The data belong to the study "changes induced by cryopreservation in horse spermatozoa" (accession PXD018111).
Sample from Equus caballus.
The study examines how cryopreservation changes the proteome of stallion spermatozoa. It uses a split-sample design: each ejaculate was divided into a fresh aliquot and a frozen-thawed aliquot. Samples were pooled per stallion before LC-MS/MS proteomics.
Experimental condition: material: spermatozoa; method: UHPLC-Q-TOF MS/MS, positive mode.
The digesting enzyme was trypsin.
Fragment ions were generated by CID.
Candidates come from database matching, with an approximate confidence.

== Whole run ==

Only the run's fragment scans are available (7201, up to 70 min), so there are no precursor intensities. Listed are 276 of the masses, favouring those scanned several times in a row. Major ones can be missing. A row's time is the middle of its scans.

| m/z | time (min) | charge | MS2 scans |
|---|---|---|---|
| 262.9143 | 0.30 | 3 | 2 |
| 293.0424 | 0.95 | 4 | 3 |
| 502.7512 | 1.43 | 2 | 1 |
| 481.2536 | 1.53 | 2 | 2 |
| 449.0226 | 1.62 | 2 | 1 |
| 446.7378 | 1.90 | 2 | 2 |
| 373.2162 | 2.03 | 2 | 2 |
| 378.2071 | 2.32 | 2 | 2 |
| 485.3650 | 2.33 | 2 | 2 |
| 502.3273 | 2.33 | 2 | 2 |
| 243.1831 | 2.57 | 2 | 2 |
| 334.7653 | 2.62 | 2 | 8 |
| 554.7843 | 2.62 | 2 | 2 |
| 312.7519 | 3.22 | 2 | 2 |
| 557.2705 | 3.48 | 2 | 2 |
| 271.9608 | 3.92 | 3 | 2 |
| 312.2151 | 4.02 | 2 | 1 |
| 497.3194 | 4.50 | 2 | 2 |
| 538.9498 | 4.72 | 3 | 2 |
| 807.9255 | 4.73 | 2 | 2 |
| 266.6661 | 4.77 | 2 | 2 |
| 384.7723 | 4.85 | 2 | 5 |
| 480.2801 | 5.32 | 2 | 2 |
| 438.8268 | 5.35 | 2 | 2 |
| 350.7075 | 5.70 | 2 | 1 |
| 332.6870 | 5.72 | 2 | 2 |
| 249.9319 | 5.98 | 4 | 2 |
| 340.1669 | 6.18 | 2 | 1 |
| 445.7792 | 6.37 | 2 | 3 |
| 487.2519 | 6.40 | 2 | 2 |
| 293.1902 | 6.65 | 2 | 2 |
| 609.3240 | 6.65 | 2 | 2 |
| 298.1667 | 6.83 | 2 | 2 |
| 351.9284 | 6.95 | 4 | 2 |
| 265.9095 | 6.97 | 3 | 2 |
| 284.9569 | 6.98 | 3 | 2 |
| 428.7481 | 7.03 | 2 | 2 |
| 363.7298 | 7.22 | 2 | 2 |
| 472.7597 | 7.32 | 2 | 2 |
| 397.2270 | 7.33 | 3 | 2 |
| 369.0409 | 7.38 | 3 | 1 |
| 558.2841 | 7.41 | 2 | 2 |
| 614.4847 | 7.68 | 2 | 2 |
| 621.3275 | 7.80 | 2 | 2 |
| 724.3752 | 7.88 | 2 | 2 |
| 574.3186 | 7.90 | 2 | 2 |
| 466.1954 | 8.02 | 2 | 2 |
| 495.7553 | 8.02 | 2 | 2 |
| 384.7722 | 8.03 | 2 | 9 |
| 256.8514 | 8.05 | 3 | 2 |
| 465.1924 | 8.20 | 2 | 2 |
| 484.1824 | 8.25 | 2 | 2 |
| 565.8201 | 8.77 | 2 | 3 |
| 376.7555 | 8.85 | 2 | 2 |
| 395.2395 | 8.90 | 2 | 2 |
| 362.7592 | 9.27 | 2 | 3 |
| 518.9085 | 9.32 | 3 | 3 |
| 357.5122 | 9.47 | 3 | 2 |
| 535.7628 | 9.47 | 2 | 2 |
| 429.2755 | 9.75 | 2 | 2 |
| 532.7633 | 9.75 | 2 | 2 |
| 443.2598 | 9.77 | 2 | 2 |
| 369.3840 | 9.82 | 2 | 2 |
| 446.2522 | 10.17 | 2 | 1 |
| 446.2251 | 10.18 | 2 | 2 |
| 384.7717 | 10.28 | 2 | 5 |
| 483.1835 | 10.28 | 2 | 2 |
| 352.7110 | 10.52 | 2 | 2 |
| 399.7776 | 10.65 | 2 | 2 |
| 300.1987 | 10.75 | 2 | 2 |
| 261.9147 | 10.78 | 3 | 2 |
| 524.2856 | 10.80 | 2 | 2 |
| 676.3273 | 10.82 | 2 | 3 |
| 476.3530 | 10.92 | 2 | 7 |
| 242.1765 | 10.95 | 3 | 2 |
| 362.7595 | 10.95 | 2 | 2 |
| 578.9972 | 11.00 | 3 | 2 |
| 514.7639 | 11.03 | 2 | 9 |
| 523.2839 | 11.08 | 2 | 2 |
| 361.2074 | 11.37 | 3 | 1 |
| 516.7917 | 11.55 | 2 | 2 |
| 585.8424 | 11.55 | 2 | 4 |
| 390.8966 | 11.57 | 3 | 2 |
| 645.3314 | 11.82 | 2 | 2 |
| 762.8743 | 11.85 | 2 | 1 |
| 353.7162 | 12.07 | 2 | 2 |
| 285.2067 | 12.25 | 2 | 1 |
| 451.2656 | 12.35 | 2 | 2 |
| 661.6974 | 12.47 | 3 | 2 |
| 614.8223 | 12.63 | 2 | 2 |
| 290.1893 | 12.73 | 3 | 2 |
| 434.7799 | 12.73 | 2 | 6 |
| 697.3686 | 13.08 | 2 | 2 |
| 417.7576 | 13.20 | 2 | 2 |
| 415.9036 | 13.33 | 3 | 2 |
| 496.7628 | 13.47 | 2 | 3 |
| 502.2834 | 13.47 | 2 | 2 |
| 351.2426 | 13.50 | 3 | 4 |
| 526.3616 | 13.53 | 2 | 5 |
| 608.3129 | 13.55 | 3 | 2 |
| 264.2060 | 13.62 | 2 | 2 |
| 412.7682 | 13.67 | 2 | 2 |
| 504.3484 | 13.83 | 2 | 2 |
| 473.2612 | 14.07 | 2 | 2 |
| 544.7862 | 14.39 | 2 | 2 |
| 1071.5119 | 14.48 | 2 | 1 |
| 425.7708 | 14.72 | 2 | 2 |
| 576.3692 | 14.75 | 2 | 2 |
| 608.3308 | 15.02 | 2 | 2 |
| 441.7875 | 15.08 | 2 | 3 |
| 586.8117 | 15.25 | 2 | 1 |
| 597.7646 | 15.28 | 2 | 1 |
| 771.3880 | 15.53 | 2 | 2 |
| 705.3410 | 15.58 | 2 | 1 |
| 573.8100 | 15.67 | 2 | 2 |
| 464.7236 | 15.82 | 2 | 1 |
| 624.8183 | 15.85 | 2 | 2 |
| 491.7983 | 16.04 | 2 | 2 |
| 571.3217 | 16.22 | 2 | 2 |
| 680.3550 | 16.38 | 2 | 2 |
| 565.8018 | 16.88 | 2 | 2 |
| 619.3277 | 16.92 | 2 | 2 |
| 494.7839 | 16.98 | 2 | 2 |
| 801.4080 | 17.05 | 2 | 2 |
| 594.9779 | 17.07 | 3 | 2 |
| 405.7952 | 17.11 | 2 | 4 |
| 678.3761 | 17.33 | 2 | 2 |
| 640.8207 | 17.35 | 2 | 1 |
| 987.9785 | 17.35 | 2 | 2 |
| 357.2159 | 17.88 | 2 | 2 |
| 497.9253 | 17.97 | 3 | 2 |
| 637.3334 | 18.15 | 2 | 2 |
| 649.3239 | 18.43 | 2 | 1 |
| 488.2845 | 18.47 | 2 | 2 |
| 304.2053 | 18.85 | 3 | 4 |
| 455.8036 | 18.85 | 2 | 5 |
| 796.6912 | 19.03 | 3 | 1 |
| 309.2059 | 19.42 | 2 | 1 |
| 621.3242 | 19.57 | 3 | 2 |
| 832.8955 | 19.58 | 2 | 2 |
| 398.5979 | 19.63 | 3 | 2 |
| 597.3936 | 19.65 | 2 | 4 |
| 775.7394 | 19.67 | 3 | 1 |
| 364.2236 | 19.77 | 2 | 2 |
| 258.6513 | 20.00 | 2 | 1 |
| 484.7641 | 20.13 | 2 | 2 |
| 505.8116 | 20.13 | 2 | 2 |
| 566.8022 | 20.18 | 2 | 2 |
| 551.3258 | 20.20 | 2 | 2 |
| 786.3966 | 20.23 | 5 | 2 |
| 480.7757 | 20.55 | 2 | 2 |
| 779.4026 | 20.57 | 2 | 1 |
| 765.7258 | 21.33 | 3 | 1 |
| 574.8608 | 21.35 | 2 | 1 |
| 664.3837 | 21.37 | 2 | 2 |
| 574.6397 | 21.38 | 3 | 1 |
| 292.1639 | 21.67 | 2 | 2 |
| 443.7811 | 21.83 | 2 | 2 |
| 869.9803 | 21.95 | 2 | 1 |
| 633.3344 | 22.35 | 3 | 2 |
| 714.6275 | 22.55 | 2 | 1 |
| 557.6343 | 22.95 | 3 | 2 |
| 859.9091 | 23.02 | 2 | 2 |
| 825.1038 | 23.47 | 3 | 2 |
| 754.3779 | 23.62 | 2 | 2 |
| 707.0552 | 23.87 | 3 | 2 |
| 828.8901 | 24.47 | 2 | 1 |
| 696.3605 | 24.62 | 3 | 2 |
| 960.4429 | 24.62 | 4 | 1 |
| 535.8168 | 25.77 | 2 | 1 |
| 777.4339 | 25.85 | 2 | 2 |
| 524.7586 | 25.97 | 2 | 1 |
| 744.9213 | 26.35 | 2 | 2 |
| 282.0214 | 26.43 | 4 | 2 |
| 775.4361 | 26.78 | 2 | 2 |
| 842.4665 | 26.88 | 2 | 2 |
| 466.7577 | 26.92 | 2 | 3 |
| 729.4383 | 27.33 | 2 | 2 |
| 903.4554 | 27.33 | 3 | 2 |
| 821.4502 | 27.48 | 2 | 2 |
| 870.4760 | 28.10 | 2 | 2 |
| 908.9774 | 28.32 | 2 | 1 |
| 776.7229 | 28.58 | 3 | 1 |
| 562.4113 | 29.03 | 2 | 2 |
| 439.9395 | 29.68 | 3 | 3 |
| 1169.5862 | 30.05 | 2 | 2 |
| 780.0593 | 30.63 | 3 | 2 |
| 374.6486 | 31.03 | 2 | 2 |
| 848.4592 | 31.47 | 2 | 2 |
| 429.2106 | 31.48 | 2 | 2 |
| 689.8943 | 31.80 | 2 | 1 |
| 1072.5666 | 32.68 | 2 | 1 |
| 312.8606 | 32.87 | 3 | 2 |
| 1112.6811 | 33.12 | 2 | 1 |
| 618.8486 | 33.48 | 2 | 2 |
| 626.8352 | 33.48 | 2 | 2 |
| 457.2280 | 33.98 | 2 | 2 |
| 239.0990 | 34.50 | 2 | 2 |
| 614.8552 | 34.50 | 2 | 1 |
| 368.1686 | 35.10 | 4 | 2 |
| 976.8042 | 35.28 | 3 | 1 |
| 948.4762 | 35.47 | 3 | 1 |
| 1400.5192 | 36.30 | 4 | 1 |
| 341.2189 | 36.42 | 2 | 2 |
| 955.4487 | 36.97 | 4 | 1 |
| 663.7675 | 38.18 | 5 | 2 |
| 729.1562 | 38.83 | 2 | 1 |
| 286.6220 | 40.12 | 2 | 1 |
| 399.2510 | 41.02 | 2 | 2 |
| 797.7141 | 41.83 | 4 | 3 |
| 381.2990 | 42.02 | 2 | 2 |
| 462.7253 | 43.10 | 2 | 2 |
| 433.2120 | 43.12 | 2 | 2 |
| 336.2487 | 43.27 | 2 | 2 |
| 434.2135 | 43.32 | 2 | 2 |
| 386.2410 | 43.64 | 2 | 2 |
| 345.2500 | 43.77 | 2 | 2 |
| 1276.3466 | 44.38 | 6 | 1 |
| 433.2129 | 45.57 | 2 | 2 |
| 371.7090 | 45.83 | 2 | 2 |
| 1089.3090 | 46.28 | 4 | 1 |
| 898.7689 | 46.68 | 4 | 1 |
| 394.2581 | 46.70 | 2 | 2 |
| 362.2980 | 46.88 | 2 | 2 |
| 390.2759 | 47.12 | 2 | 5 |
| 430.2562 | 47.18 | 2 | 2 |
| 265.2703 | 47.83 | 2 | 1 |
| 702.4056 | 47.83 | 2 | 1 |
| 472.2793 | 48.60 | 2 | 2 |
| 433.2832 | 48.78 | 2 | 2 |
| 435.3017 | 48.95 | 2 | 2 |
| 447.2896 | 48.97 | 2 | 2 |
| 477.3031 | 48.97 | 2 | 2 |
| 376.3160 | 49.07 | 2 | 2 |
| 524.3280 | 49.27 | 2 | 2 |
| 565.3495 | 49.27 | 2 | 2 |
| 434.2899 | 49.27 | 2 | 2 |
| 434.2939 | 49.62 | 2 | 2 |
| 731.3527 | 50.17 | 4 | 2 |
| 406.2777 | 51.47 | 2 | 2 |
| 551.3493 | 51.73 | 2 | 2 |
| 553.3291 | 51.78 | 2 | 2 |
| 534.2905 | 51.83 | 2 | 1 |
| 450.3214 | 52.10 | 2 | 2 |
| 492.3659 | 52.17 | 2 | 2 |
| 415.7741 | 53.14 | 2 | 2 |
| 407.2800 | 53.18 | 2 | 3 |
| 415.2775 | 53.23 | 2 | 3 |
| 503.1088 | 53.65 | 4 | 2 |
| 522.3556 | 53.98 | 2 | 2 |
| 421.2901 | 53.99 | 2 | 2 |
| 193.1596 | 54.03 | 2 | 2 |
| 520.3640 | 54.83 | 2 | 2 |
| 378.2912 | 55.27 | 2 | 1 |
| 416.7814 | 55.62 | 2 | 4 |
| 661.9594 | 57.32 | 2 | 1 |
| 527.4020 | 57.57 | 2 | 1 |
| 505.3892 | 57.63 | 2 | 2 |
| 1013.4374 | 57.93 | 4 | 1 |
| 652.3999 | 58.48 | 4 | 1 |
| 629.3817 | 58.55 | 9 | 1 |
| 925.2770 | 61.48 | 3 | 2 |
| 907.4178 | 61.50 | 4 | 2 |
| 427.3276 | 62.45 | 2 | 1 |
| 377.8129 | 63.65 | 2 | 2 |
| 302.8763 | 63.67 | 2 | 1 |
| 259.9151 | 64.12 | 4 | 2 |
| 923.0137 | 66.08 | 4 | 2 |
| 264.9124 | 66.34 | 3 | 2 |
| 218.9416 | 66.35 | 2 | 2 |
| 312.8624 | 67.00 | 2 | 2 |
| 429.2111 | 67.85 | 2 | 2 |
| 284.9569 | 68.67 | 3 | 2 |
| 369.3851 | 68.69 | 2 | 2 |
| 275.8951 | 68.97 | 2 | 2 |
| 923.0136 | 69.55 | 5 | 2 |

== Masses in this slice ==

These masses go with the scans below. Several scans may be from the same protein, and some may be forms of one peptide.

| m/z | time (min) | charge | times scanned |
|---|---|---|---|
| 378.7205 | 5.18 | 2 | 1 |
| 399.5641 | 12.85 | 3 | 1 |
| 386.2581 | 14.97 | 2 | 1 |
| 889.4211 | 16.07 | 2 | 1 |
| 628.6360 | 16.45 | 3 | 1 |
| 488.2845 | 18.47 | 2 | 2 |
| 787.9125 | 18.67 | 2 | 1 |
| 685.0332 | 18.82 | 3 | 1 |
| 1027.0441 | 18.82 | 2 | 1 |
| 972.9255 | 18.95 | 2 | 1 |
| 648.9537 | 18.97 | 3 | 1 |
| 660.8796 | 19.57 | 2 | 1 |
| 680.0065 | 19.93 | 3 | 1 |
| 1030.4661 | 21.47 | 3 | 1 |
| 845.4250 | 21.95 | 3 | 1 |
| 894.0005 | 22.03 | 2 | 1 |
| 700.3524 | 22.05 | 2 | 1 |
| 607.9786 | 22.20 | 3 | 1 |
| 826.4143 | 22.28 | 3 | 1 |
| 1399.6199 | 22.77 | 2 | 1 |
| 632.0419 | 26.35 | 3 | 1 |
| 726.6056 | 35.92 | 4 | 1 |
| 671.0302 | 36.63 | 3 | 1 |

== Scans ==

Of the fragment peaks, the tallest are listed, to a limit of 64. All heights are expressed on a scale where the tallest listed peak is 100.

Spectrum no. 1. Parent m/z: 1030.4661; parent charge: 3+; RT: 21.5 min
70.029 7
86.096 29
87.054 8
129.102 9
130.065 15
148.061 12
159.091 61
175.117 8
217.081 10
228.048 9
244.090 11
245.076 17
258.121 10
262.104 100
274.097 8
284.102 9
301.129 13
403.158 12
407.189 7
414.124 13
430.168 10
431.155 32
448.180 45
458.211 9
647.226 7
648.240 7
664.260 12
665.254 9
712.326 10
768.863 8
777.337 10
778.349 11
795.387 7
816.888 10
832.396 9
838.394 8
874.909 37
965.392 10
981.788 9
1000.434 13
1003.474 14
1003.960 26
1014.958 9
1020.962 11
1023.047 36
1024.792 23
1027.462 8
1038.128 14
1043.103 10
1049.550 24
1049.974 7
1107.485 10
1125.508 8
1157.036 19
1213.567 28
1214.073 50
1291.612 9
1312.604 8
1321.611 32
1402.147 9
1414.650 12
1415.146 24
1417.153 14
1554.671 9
Ions assigned: 148.061 is y1 | 262.104 is y2 | 448.180 is y3 | 664.260 is y5 | 777.337 is y6 | 1554.671 is y13 | 407.189 is b3 | 795.387 is b7 | 1125.508 is b10 | 816.888 is b15(2+) | 1049.974 is b19(2+) | 1107.485 is b20(2+) | 1157.036 is b21(2+) | 1213.567 is b22(2+) | 1321.611 is b24(2+) | 1414.650 is b25(2+) | 244.090 is y2-H2O | 245.076 is y2-NH3 | 430.168 is y3-H2O | 431.155 is y3-NH3 | 647.226 is y5-NH3 | 778.349 is b7-NH3 | 1312.604 is b24-H2O(2+) | 1024.792 is p-NH3(3+) | 217.081 is internal SE | 301.129 is internal WN | 403.158 is internal SEW | 86.096 is imm. L/I | 87.054 is imm. N | 159.091 is imm. W | 1214.073 is b22(2+) iso1 | 1415.146 is b25(2+) iso1
Putative peptide: YKDSTSLDQSPAEIPAHEEDVLSEWNE
Match confidence: 90%
Protein: Sperm acrosome associated 1 (SPACA1, A0A9L0SUM9)

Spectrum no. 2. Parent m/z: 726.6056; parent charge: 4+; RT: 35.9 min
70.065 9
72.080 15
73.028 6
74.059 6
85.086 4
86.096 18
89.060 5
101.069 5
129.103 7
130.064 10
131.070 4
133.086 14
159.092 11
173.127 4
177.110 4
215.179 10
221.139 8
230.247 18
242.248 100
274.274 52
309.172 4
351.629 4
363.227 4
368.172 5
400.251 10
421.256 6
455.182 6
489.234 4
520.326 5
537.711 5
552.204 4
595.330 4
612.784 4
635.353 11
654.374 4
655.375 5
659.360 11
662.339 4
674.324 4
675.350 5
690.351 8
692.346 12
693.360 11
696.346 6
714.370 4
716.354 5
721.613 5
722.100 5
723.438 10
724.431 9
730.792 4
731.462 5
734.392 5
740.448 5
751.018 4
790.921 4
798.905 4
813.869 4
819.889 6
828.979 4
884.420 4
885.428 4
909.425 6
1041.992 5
Ions assigned: no ion series assigned
Putative peptide: no peptide assigned

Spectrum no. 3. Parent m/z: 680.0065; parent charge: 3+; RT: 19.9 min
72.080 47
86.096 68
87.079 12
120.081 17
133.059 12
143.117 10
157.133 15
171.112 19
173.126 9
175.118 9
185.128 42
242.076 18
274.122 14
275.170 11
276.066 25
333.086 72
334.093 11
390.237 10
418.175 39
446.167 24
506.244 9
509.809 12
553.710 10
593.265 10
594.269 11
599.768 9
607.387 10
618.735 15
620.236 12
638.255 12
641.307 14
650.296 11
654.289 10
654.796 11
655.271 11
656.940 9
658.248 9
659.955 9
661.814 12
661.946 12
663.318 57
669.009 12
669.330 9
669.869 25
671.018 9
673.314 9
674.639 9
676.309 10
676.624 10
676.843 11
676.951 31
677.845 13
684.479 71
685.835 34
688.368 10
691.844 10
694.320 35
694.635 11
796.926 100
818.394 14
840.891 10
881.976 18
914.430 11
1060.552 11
Ions assigned: 818.394 is y8 | 691.844 is y13(2+) | 796.926 is y15(2+) | 881.976 is y17(2+) | 276.066 is b2 | 333.086 is b3 | 446.167 is b4 | 418.175 is a4 | 72.080 is imm. V | 86.096 is imm. L/I
Putative peptide: DC(cam)GIPLSHLQVDGGLTNNK
Match confidence: 90%
Protein: glycerol kinase (GK2, F6UEE0)

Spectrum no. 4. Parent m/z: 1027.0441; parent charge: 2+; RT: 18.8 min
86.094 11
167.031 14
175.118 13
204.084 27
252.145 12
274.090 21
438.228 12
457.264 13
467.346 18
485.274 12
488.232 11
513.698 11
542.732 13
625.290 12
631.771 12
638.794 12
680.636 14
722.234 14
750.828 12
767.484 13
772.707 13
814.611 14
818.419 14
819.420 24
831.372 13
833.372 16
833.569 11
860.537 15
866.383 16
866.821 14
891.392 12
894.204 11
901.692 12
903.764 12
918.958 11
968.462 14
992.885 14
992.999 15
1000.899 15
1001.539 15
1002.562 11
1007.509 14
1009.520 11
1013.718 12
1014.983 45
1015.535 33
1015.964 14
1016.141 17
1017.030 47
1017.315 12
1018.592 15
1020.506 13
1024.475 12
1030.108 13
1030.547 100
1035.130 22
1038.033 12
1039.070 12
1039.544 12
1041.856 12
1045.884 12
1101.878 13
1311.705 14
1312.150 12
Ions assigned: 175.118 is y1 | 1311.705 is y13 | 485.274 is b5 | 86.094 is imm. L/I
Putative peptide: ALNSVWAPQTAITGDGPAKR
Match confidence: 60%
Next best: VGPHYRPTPPSVPHRAER (10%)
Protein: Actin-like protein 7A (ACTL7A, F6R304), if the peptide is right

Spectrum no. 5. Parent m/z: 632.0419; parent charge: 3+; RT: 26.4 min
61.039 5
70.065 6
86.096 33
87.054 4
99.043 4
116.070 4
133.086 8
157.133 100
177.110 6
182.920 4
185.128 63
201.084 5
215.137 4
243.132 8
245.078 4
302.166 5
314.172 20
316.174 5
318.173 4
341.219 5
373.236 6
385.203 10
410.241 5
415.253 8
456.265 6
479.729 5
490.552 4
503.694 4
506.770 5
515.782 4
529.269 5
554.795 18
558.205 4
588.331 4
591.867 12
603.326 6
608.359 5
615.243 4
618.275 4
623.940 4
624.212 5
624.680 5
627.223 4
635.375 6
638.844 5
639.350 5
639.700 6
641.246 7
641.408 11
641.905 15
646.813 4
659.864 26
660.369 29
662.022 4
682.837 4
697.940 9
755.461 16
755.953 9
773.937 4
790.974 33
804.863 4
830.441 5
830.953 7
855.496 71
Ions assigned: 591.867 is y11(2+) | 641.408 is y12(2+) | 697.940 is y13(2+) | 755.461 is y14(2+) | 790.974 is y15(2+) | 855.496 is y16(2+) | 608.359 is y17(3+) | 185.128 is b2 | 314.172 is b3 | 385.203 is b4 | 157.133 is a2 | 201.084 is internal EA | 215.137 is internal LT | 243.132 is internal LE | 70.065 is imm. P | 86.096 is imm. L/I | 641.905 is y12(2+) iso1
Putative peptide: ALEADLVLLTVSGPALRR
Match confidence: 90%
Protein: L-amino-acid oxidase (IL4I1, A0A5F5PJ15)

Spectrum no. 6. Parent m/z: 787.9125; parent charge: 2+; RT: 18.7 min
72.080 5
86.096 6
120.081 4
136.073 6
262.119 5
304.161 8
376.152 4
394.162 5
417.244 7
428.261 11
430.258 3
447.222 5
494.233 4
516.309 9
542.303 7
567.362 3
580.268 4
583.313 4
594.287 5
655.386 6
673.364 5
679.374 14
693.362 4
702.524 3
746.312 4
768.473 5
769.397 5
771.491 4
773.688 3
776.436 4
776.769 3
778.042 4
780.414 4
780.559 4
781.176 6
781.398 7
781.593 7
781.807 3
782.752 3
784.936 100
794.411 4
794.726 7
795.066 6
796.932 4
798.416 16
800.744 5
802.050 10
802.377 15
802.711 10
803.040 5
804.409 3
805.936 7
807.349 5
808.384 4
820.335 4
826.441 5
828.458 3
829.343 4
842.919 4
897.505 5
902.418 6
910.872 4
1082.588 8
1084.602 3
Ions assigned: 428.261 is y4 | 542.303 is y5 | 655.386 is y6 | 768.473 is y7 | 897.505 is y8 | 1082.588 is y10 | 394.162 is b3 | 807.349 is b7 | 376.152 is b3-H2O | 902.418 is b8-H2O | 72.080 is imm. V | 86.096 is imm. L/I | 136.073 is imm. Y
Putative peptide: ETYVGQELINPGVR
Match confidence: 99%
Protein: Actin-like protein 7A (ACTL7A, F6R304)

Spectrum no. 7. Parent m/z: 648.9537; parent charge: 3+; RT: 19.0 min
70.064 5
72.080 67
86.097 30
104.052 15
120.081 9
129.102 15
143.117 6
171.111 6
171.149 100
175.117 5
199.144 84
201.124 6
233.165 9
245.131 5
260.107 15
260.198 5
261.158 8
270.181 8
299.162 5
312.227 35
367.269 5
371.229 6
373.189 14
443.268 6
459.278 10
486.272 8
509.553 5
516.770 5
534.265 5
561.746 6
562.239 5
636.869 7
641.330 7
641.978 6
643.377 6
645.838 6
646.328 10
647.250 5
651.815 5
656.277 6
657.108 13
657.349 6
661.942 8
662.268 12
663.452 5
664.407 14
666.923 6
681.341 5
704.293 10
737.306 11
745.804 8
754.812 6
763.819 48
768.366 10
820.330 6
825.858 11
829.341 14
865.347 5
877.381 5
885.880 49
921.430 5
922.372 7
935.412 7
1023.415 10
Ions assigned: 260.198 is y2 | 534.265 is y4 | 681.341 is y5 | 768.366 is y6 | 260.107 is b2 | 373.189 is b3 | 486.272 is b4 | 561.746 is y9-NH3(2+) | 86.097 is imm. L/I | 104.052 is imm. M | 120.081 is imm. F
Putative peptide: MQIIC(cam)C(cam)QNESFC(cam)NKI
Match confidence: 90%
Protein: Acrosomal vesicle protein 1 (ACRV1, A0A3Q2I040)

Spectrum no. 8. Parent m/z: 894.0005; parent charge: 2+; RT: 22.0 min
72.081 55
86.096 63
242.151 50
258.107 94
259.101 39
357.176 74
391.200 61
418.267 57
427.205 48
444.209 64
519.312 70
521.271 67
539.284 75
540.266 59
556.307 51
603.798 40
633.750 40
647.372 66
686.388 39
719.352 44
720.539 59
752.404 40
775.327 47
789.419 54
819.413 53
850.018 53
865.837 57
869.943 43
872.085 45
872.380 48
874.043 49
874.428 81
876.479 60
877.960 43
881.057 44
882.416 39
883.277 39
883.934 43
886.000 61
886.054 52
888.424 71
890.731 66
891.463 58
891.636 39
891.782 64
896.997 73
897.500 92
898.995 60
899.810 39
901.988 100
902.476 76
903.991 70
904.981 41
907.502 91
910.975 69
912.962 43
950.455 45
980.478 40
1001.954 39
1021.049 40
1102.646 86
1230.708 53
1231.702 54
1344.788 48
Ions assigned: 418.267 is y4 | 519.312 is y5 | 647.372 is y6 | 1102.646 is y10 | 1230.708 is y11 | 258.107 is b2 | 357.176 is b3 | 444.209 is b4 | 539.284 is b5-H2O | 540.266 is b5-NH3 | 72.081 is imm. V | 86.096 is imm. L/I | 1231.702 is y11 iso1
Putative peptide: EQVSLQTQILQTASLK
Match confidence: 99%
Protein: Actin-like protein 7A (ACTL7A, F6R304)

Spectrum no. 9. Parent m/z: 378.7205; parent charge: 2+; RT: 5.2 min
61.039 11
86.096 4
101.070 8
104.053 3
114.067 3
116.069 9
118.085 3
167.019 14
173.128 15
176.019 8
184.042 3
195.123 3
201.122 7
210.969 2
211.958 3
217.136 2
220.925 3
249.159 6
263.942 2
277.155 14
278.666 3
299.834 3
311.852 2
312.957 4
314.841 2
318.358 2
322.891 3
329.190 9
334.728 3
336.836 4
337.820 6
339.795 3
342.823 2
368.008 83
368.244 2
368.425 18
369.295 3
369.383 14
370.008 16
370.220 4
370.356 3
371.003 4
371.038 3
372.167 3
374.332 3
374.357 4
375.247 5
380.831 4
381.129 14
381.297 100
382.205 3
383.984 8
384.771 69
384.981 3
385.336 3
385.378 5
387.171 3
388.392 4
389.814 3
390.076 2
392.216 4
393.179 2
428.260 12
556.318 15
Ions assigned: 329.190 is y3 | 428.260 is y4 | 556.318 is y5 | 278.666 is y5(2+) | 201.122 is b2 | 173.128 is a2 | 86.096 is imm. L/I | 101.070 is imm. Q
Putative peptide: SLQVGPR
Match confidence: 75%
Protein: Pyruvate kinase (PKM, A0A3Q2I196), if the peptide is right

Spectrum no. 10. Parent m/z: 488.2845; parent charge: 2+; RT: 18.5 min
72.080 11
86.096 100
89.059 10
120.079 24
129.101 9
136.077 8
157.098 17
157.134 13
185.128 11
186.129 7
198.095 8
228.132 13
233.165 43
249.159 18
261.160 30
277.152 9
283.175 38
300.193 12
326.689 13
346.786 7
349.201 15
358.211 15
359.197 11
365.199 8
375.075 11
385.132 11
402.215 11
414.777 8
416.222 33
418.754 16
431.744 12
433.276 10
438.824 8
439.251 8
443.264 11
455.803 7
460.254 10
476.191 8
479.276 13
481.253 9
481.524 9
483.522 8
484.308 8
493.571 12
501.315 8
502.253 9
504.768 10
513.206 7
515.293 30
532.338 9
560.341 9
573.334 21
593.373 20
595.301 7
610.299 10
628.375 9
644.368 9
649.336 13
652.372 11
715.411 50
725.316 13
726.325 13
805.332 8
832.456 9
Ions assigned: 359.197 is y3 | 416.222 is y4 | 515.293 is y5 | 628.375 is y6 | 715.411 is y7 | 358.211 is y7(2+) | 431.744 is y8(2+) | 261.160 is b2 | 560.341 is b5 | 349.201 is y7-H2O(2+) | 443.264 is b4-H2O | 233.165 is a2 | 479.276 is p-H2O(2+) | 129.101 is internal VG-CO | 157.098 is internal VG | 300.193 is internal SLV | 72.080 is imm. V | 86.096 is imm. L/I | 120.079 is imm. F
Putative peptide: LFSLVGSPR
Match confidence: 99%
Protein: Hyaluronidase (SPAM1, F7B5T3)

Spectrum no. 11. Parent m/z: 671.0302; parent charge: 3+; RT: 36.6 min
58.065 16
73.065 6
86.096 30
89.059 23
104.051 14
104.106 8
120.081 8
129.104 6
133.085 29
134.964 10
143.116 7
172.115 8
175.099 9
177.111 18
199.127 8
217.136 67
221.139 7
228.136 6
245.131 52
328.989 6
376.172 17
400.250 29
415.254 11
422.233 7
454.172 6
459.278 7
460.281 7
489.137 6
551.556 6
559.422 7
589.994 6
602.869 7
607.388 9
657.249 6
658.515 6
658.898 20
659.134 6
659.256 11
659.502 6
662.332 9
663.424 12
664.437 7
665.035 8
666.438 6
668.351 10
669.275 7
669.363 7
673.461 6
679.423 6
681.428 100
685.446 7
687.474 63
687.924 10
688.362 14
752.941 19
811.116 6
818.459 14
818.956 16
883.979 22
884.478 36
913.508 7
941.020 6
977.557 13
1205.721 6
Ions assigned: 668.351 is y5 | 977.557 is y8 | 752.941 is y13(2+) | 818.459 is y14(2+) | 883.979 is y15(2+) | 245.131 is b2 | 376.172 is b3 | 217.136 is a2 | 665.035 is p-H2O(3+) | 86.096 is imm. L/I | 104.051 is imm. M | 818.956 is y14(2+) iso1 | 884.478 is y15(2+) iso1
Putative peptide: MLMMMGLLLPLVYAMKR
Match confidence: 90%
Protein: Cytochrome c1, heme protein, mitochondrial (CYC1, A0A9L0R7C9)

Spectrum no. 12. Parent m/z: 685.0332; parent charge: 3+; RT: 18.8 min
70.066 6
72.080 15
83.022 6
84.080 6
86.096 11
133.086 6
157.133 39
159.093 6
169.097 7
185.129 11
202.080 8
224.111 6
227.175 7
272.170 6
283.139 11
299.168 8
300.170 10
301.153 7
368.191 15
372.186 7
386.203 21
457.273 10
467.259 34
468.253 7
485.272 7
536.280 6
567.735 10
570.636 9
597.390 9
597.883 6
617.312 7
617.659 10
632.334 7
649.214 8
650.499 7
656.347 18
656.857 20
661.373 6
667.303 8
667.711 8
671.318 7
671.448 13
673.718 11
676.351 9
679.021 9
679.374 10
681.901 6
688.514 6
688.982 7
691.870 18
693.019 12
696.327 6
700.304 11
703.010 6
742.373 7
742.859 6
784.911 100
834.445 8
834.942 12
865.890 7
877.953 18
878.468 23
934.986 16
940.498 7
Ions assigned: 656.347 is y13(2+) | 691.870 is y14(2+) | 784.911 is y15(2+) | 834.445 is y16(2+) | 877.953 is y17(2+) | 934.986 is y18(2+) | 185.129 is b2 | 299.168 is b3 | 386.203 is b4 | 485.272 is b5 | 368.191 is b4-H2O | 467.259 is b5-H2O | 468.253 is b5-NH3 | 157.133 is a2 | 457.273 is a5 | 679.021 is p-H2O(3+) | 169.097 is internal AP | 202.080 is internal NS | 283.139 is internal NSV-H2O | 301.153 is internal NSV | 70.066 is imm. P | 72.080 is imm. V | 84.080 is imm. K-NH3 | 86.096 is imm. L/I | 159.093 is imm. W | 834.942 is y16(2+) iso1
Putative peptide: ALNSVWAPQTAITGDGPAKR
Match confidence: 90%
Protein: Actin-like protein 7A (ACTL7A, F6R304)

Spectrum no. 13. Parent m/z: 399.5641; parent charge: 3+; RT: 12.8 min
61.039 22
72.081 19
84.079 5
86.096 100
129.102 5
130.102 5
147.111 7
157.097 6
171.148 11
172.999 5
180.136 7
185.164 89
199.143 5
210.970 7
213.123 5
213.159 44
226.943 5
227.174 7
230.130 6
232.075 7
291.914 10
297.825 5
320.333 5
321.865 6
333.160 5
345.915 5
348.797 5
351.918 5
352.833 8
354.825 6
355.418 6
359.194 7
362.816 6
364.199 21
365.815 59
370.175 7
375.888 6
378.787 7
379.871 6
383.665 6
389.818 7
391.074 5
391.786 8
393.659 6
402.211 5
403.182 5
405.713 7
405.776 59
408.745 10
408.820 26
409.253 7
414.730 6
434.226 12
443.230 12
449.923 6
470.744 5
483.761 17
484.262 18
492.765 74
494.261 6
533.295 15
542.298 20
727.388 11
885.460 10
Ions assigned: 147.111 is y1 | 727.388 is y6 | 364.199 is y6(2+) | 885.460 is y8 | 443.230 is y8(2+) | 492.765 is y9(2+) | 542.298 is y10(2+) | 213.159 is b2 | 129.102 is y1-H2O | 405.713 is y7-H2O(2+) | 434.226 is y8-H2O(2+) | 483.761 is y9-H2O(2+) | 533.295 is y10-H2O(2+) | 185.164 is a2 | 157.097 is internal VG | 171.148 is internal VV-CO | 199.143 is internal VV | 72.081 is imm. V | 86.096 is imm. L/I | 484.262 is y9-H2O(2+) iso1
Putative peptide: IVVGTPHQFAK
Match confidence: 95%
Protein: LRRC37A/B like protein 1 C-terminal domain-containing protein (LOC100063851, A0A9L0T5T2)

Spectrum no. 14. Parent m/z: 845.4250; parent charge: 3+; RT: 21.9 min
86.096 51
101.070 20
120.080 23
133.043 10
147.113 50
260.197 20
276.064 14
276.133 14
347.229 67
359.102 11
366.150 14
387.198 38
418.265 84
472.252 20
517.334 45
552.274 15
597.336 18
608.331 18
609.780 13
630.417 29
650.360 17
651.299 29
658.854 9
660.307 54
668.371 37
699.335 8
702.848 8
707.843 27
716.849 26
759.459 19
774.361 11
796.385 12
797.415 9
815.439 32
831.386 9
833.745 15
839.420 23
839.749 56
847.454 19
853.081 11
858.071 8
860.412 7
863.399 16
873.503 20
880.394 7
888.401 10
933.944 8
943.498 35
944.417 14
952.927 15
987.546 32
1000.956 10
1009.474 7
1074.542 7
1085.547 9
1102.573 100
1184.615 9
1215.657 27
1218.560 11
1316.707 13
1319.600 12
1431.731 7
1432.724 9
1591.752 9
Ions assigned: 147.113 is y1 | 260.197 is y2 | 347.229 is y3 | 418.265 is y4 | 517.334 is y5 | 630.417 is y6 | 759.459 is y7 | 873.503 is y8 | 987.546 is y9 | 1102.573 is y10 | 1215.657 is y11 | 608.331 is y11(2+) | 1316.707 is y12 | 658.854 is y12(2+) | 1431.731 is y13 | 1591.752 is y14 | 796.385 is y14(2+) | 860.412 is y15(2+) | 933.944 is y16(2+) | 1074.542 is y19(2+) | 387.198 is b3 | 597.336 is b5 | 668.371 is b6 | 815.439 is b7 | 943.498 is b8 | 472.252 is b8(2+) | 552.274 is b9(2+) | 1218.560 is b10 | 609.780 is b10(2+) | 1319.600 is b11 | 660.307 is b11(2+) | 716.849 is b12(2+) | 774.361 is b13(2+) | 831.386 is b14(2+) | 888.401 is b15(2+) | 952.927 is b16(2+) | 1009.474 is b17(2+) | 1085.547 is y10-NH3 | 650.360 is b6-H2O | 651.299 is b11-H2O(2+) | 707.843 is b12-H2O(2+) | 944.417 is b16-NH3(2+) | 1000.956 is b17-NH3(2+) | 839.420 is p-H2O(3+) | 839.749 is p-NH3(3+) | 276.064 is internal C(cam)D | 276.133 is internal FQ | 86.096 is imm. L/I | 101.070 is imm. Q | 120.080 is imm. F | 133.043 is imm. C(cam) | 1432.724 is y13 iso1
Putative peptide: ETRPLAFQC(cam)DTLDNNEIVASIK
Match confidence: 99%
Protein: Sperm acrosome associated 1 (SPACA1, A0A9L0SUM9)

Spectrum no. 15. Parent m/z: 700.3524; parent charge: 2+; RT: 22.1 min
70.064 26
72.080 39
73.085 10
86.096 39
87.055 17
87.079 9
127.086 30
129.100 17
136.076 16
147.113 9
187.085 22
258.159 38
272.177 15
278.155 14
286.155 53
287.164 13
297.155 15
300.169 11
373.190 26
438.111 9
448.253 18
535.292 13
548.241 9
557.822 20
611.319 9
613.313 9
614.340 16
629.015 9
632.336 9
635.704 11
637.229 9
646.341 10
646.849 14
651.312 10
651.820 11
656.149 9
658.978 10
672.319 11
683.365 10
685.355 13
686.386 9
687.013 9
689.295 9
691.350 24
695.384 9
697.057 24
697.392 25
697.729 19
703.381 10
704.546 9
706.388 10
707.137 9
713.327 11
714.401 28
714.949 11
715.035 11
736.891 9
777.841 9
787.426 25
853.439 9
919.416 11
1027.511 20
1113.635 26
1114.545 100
Ions assigned: 147.113 is y1 | 278.155 is y2 | 448.253 is y4 | 611.319 is y5 | 853.439 is y7 | 1027.511 is y9 | 1114.545 is y10 | 286.155 is b2 | 373.190 is b3 | 129.100 is y1-H2O | 258.159 is a2 | 691.350 is p-H2O(2+) | 72.080 is imm. V | 86.096 is imm. L/I | 136.076 is imm. Y
Putative peptide: VWSSSEIYGLMK
Match confidence: 99%
Protein: glycerol kinase (GK2, F6UEE0)

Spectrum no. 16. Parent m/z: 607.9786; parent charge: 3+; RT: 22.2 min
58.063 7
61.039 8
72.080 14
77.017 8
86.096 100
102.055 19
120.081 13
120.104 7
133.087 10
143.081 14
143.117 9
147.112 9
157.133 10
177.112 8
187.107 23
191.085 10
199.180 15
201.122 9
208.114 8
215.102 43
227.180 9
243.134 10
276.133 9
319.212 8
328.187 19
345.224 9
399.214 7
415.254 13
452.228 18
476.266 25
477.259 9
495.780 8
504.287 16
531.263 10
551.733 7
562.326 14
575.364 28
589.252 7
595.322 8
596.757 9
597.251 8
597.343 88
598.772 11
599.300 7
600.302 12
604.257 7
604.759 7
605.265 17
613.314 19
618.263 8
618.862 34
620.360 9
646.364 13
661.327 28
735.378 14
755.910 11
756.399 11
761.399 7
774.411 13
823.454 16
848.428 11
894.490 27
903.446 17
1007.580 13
Ions assigned: 345.224 is y3 | 476.266 is y4 | 646.364 is y6 | 761.399 is y7 | 848.428 is y8 | 661.327 is b5 | 774.411 is b6 | 903.446 is b7 | 452.228 is b7(2+) | 531.263 is b9(2+) | 756.399 is b6-H2O | 72.080 is imm. V | 86.096 is imm. L/I | 102.055 is imm. E | 120.081 is imm. F
Putative peptide: RFDEILEASDGIMVAR
Match confidence: 99%
Protein: Pyruvate kinase (PKM, A0A3Q2I196)

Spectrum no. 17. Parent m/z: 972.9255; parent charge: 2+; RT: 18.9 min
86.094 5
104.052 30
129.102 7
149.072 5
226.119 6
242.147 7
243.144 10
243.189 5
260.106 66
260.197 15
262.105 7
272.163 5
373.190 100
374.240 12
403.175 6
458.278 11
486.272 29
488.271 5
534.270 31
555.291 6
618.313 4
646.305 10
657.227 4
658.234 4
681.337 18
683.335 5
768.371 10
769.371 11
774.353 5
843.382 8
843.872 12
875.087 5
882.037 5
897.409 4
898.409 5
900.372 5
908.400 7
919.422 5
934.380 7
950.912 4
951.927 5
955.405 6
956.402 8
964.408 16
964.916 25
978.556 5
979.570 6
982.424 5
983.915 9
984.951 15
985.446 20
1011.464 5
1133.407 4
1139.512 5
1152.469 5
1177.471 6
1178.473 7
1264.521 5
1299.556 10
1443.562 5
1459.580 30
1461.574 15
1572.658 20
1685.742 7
The same neutral mass as scan 7, at another charge and at about the same time. Shared peaks include scan 7's b2, b3, b4, y2, y4, y5 and y6.
Ions assigned: 260.197 is y2 | 374.240 is y3 | 534.270 is y4 | 681.337 is y5 | 768.371 is y6 | 897.409 is y7 | 1011.464 is y8 | 1139.512 is y9 | 1299.556 is y10 | 1459.580 is y11 | 1572.658 is y12 | 1685.742 is y13 | 843.382 is y13(2+) | 260.106 is b2 | 373.190 is b3 | 486.272 is b4 | 646.305 is b5 | 1177.471 is b9 | 1264.521 is b10 | 898.409 is y14-H2O(2+) | 458.278 is a4 | 618.313 is a5 | 964.408 is p-NH3(2+) | 243.144 is internal NK | 403.175 is internal C(cam)NK | 86.094 is imm. L/I | 104.052 is imm. M | 964.916 is p-NH3(2+) iso1 | 1178.473 is b9 iso1
Putative peptide: MQIIC(cam)C(cam)QNESFC(cam)NKI
Match confidence: 99%
Protein: Acrosomal vesicle protein 1 (ACRV1, A0A3Q2I040)

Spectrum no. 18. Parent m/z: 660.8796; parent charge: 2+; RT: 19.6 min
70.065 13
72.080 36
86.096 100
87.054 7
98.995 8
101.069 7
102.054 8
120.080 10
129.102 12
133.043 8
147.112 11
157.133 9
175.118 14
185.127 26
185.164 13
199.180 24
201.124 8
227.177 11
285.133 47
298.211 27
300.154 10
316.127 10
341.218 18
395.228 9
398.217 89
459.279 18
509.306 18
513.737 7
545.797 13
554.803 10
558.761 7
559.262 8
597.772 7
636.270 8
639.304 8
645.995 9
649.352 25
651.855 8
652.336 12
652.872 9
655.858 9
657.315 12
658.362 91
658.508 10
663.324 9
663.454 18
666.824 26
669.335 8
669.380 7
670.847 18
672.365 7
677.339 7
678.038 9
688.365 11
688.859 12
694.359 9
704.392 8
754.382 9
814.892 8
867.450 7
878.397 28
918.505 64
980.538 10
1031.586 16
Ions assigned: 175.118 is y1 | 704.392 is y6 | 867.450 is y7 | 980.538 is y8 | 554.803 is y9(2+) | 341.218 is b3 | 545.797 is y9-H2O(2+) | 185.164 is a2 | 72.080 is imm. V | 86.096 is imm. L/I | 102.054 is imm. E
Putative peptide: LVQLYETSLVR
Match confidence: 70%
Protein: Dynein axonemal heavy chain 8 (DNAH8, F6XL90), if the peptide is right

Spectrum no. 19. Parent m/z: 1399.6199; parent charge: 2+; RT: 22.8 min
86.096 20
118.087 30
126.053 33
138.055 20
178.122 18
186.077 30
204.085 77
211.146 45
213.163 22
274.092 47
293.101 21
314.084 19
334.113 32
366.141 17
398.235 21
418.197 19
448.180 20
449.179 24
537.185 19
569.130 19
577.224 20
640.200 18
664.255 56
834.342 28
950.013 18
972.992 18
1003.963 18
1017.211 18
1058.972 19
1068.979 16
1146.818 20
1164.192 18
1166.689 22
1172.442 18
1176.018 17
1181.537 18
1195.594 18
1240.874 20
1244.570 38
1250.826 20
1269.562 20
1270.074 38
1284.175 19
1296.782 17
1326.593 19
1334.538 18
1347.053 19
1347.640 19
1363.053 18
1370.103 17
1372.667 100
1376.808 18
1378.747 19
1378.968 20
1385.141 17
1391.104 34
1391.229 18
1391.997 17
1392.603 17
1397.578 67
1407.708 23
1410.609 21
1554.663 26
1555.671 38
Relative to scan 1, the neutral mass is about 291.15 Da lighter. Recurring here: that scan's y3, y5 and y13. Shifted by that mass, divided by the ion's charge: that scan's b10 to 834.342 (b8 here), b24(2+) to 1176.018 (b22(2+) here).
Ions assigned: 448.180 is y3 | 577.224 is y4 | 664.255 is y5 | 1554.663 is y13 | 834.342 is b8 | 1244.570 is b12 | 1176.018 is b22(2+) | 1058.972 is b20-H2O(2+) | 1391.104 is p-NH3(2+) | 86.096 is imm. L/I | 1555.671 is y13 iso1
Putative peptide: DSTSLDQSPAEIPAHEEDVLSEWNE
Match confidence: 60%
Protein: Sperm acrosome associated 1 (SPACA1, A0A9L0SUM9), if the peptide is right

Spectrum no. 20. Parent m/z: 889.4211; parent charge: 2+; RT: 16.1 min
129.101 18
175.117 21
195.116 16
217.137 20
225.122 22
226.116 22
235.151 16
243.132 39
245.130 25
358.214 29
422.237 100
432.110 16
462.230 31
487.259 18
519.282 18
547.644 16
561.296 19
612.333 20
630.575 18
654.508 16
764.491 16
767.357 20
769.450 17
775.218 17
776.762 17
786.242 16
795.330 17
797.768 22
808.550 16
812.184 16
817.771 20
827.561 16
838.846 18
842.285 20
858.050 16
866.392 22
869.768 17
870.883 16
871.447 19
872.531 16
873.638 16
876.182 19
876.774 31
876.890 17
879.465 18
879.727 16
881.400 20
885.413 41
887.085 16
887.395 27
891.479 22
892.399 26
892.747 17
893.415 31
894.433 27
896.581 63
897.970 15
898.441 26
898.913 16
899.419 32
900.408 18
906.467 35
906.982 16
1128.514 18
Ions assigned: 175.117 is y1 | 561.296 is y4 | 1128.514 is y9 | 767.357 is y12(2+) | 245.130 is b2 | 358.214 is b3 | 487.259 is b4 | 866.392 is b7 | 894.433 is y7-H2O | 217.137 is a2
Putative peptide: MLLEYTDTSYEEKR
Match confidence: 99%
Protein: Glutathione S-transferase (A0A9L0SB09)

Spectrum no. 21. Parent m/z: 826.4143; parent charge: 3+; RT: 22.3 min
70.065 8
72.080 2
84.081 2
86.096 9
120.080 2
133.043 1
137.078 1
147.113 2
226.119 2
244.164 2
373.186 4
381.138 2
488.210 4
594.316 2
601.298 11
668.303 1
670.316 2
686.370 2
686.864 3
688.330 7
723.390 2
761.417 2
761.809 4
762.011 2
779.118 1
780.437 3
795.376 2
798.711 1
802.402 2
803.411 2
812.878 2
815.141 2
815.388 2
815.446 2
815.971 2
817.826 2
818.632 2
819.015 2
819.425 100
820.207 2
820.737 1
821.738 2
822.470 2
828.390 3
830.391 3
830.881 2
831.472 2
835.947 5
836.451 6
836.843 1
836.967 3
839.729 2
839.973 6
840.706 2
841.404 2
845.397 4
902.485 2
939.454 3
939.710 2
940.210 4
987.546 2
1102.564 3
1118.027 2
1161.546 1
Compared with scan 14, the neutral mass is about 57.03 Da lighter. Recurring here: scan 14's b7, y1, y9 and y10. Shifted by that mass, divided by the ion's charge: scan 14's b10 to 1161.546, b12(2+) to 688.330.
Ions assigned: 147.113 is y1 | 987.546 is y9 | 1102.564 is y10 | 815.446 is b7 | 1161.546 is b10 | 688.330 is b12(2+) | 820.737 is p-NH3(3+) | 70.065 is imm. P | 72.080 is imm. V | 84.081 is imm. K-NH3 | 86.096 is imm. L/I | 120.080 is imm. F
Putative peptide: ETRPLAFQCDTLDNNEIVASIK
Match confidence: 60%
Protein: Sperm acrosome associated 1 (SPACA1, A0A9L0SUM9), if the peptide is right

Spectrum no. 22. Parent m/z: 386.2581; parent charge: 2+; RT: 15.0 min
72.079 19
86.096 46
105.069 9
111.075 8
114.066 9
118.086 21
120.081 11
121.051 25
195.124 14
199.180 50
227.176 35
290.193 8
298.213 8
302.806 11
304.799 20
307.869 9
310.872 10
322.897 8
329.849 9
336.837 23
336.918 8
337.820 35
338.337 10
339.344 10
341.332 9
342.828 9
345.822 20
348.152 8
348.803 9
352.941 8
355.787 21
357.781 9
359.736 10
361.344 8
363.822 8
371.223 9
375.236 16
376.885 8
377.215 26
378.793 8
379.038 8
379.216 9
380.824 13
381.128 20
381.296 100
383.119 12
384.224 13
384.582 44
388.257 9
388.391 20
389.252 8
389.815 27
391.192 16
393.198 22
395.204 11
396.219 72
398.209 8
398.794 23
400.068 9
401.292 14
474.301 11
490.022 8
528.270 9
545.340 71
Ions assigned: 375.236 is y3 | 474.301 is y4 | 545.340 is y5 | 227.176 is b2 | 298.213 is b3 | 199.180 is a2 | 72.079 is imm. V | 86.096 is imm. L/I
Putative peptide: ILAVISR
Match confidence: 70%
Protein: Dynein axonemal heavy chain 8 (DNAH8, F6XL90), if the peptide is right

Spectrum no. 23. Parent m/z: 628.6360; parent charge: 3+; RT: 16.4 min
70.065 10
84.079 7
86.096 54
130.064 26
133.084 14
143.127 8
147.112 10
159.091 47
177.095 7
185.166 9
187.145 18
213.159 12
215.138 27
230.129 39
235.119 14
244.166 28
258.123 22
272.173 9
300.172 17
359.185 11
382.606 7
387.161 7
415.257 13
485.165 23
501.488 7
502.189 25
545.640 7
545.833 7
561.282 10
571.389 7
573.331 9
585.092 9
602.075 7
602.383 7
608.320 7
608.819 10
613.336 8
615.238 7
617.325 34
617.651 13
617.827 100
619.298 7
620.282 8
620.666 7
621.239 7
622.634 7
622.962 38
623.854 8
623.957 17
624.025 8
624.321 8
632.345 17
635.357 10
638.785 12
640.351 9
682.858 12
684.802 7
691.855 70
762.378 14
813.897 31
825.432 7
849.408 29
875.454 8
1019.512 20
Ions assigned: 147.112 is y1 | 244.166 is y2 | 573.331 is y5 | 691.855 is y13(2+) | 813.897 is y15(2+) | 849.408 is y16(2+) | 258.123 is b2 | 387.161 is b3 | 502.189 is b4 | 682.858 is y13-H2O(2+) | 230.129 is a2 | 622.634 is p-H2O(3+) | 622.962 is p-NH3(3+) | 70.065 is imm. P | 84.079 is imm. K-NH3 | 159.091 is imm. W
Putative peptide: WAEDPHSQGGFVVETPK
Match confidence: 90%
Protein: L-amino-acid oxidase (IL4I1, A0A5F5PJ15)

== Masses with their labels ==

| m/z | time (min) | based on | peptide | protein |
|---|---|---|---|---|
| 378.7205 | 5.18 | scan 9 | SLQVGPR (uncertain) | PKM, if the peptide is right |
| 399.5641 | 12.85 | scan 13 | IVVGTPHQFAK | LRRC37A/B like protein 1 C-terminal domain-containing protein (A0A9L0T5T2) |
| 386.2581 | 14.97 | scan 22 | ILAVISR (uncertain) | DNAH8, if the peptide is right |
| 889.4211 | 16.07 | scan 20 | MLLEYTDTSYEEKR | Glutathione S-transferase (A0A9L0SB09) |
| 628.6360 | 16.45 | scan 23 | WAEDPHSQGGFVVETPK | IL4I1 |
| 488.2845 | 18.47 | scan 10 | LFSLVGSPR | SPAM1 |
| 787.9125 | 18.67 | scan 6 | ETYVGQELINPGVR | ACTL7A |
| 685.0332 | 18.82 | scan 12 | ALNSVWAPQTAITGDGPAKR | ACTL7A |
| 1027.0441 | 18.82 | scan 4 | ALNSVWAPQTAITGDGPAKR (uncertain) | ACTL7A, if the peptide is right |
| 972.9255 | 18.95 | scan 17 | MQIIC(cam)C(cam)QNESFC(cam)NKI | ACRV1 |
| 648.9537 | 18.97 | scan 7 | MQIIC(cam)C(cam)QNESFC(cam)NKI | ACRV1 |
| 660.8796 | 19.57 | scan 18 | LVQLYETSLVR (uncertain) | DNAH8, if the peptide is right |
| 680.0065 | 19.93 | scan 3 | DC(cam)GIPLSHLQVDGGLTNNK | GK2 |
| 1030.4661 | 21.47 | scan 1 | YKDSTSLDQSPAEIPAHEEDVLSEWNE | SPACA1 |
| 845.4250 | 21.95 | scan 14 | ETRPLAFQC(cam)DTLDNNEIVASIK | SPACA1 |
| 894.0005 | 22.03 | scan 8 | EQVSLQTQILQTASLK | ACTL7A |
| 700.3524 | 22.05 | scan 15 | VWSSSEIYGLMK | GK2 |
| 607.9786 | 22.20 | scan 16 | RFDEILEASDGIMVAR | PKM |
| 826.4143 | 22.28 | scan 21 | ETRPLAFQCDTLDNNEIVASIK (uncertain) | SPACA1, if the peptide is right |
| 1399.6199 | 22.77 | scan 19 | DSTSLDQSPAEIPAHEEDVLSEWNE (uncertain) | SPACA1, if the peptide is right |
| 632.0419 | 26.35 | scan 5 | ALEADLVLLTVSGPALRR | IL4I1 |
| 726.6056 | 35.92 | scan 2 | unlabelled | - |
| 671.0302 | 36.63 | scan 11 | MLMMMGLLLPLVYAMKR | CYC1 |

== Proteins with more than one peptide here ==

- Scans 1 and 14: 2 peptides of Sperm acrosome associated 1 (SPACA1, A0A9L0SUM9). These scans cover residues 181-202 and 275-301 of its 301 residues. Scans 19 and 21 may belong here too.
- Scans 3 and 15: 2 peptides of glycerol kinase (GK2, F6UEE0). These scans cover residues 233-244 and 390-408 of its 529 residues.
- Scans 5 and 23: 2 peptides of L-amino-acid oxidase (IL4I1, A0A5F5PJ15). These scans cover residues 334-351 and 466-482 of its 581 residues.
- Scans 6, 8 and 12: 3 peptides of Actin-like protein 7A (ACTL7A, F6R304). These scans cover residues 10-29, 32-47 and 128-141 of its 448 residues. Scan 4 may belong here too.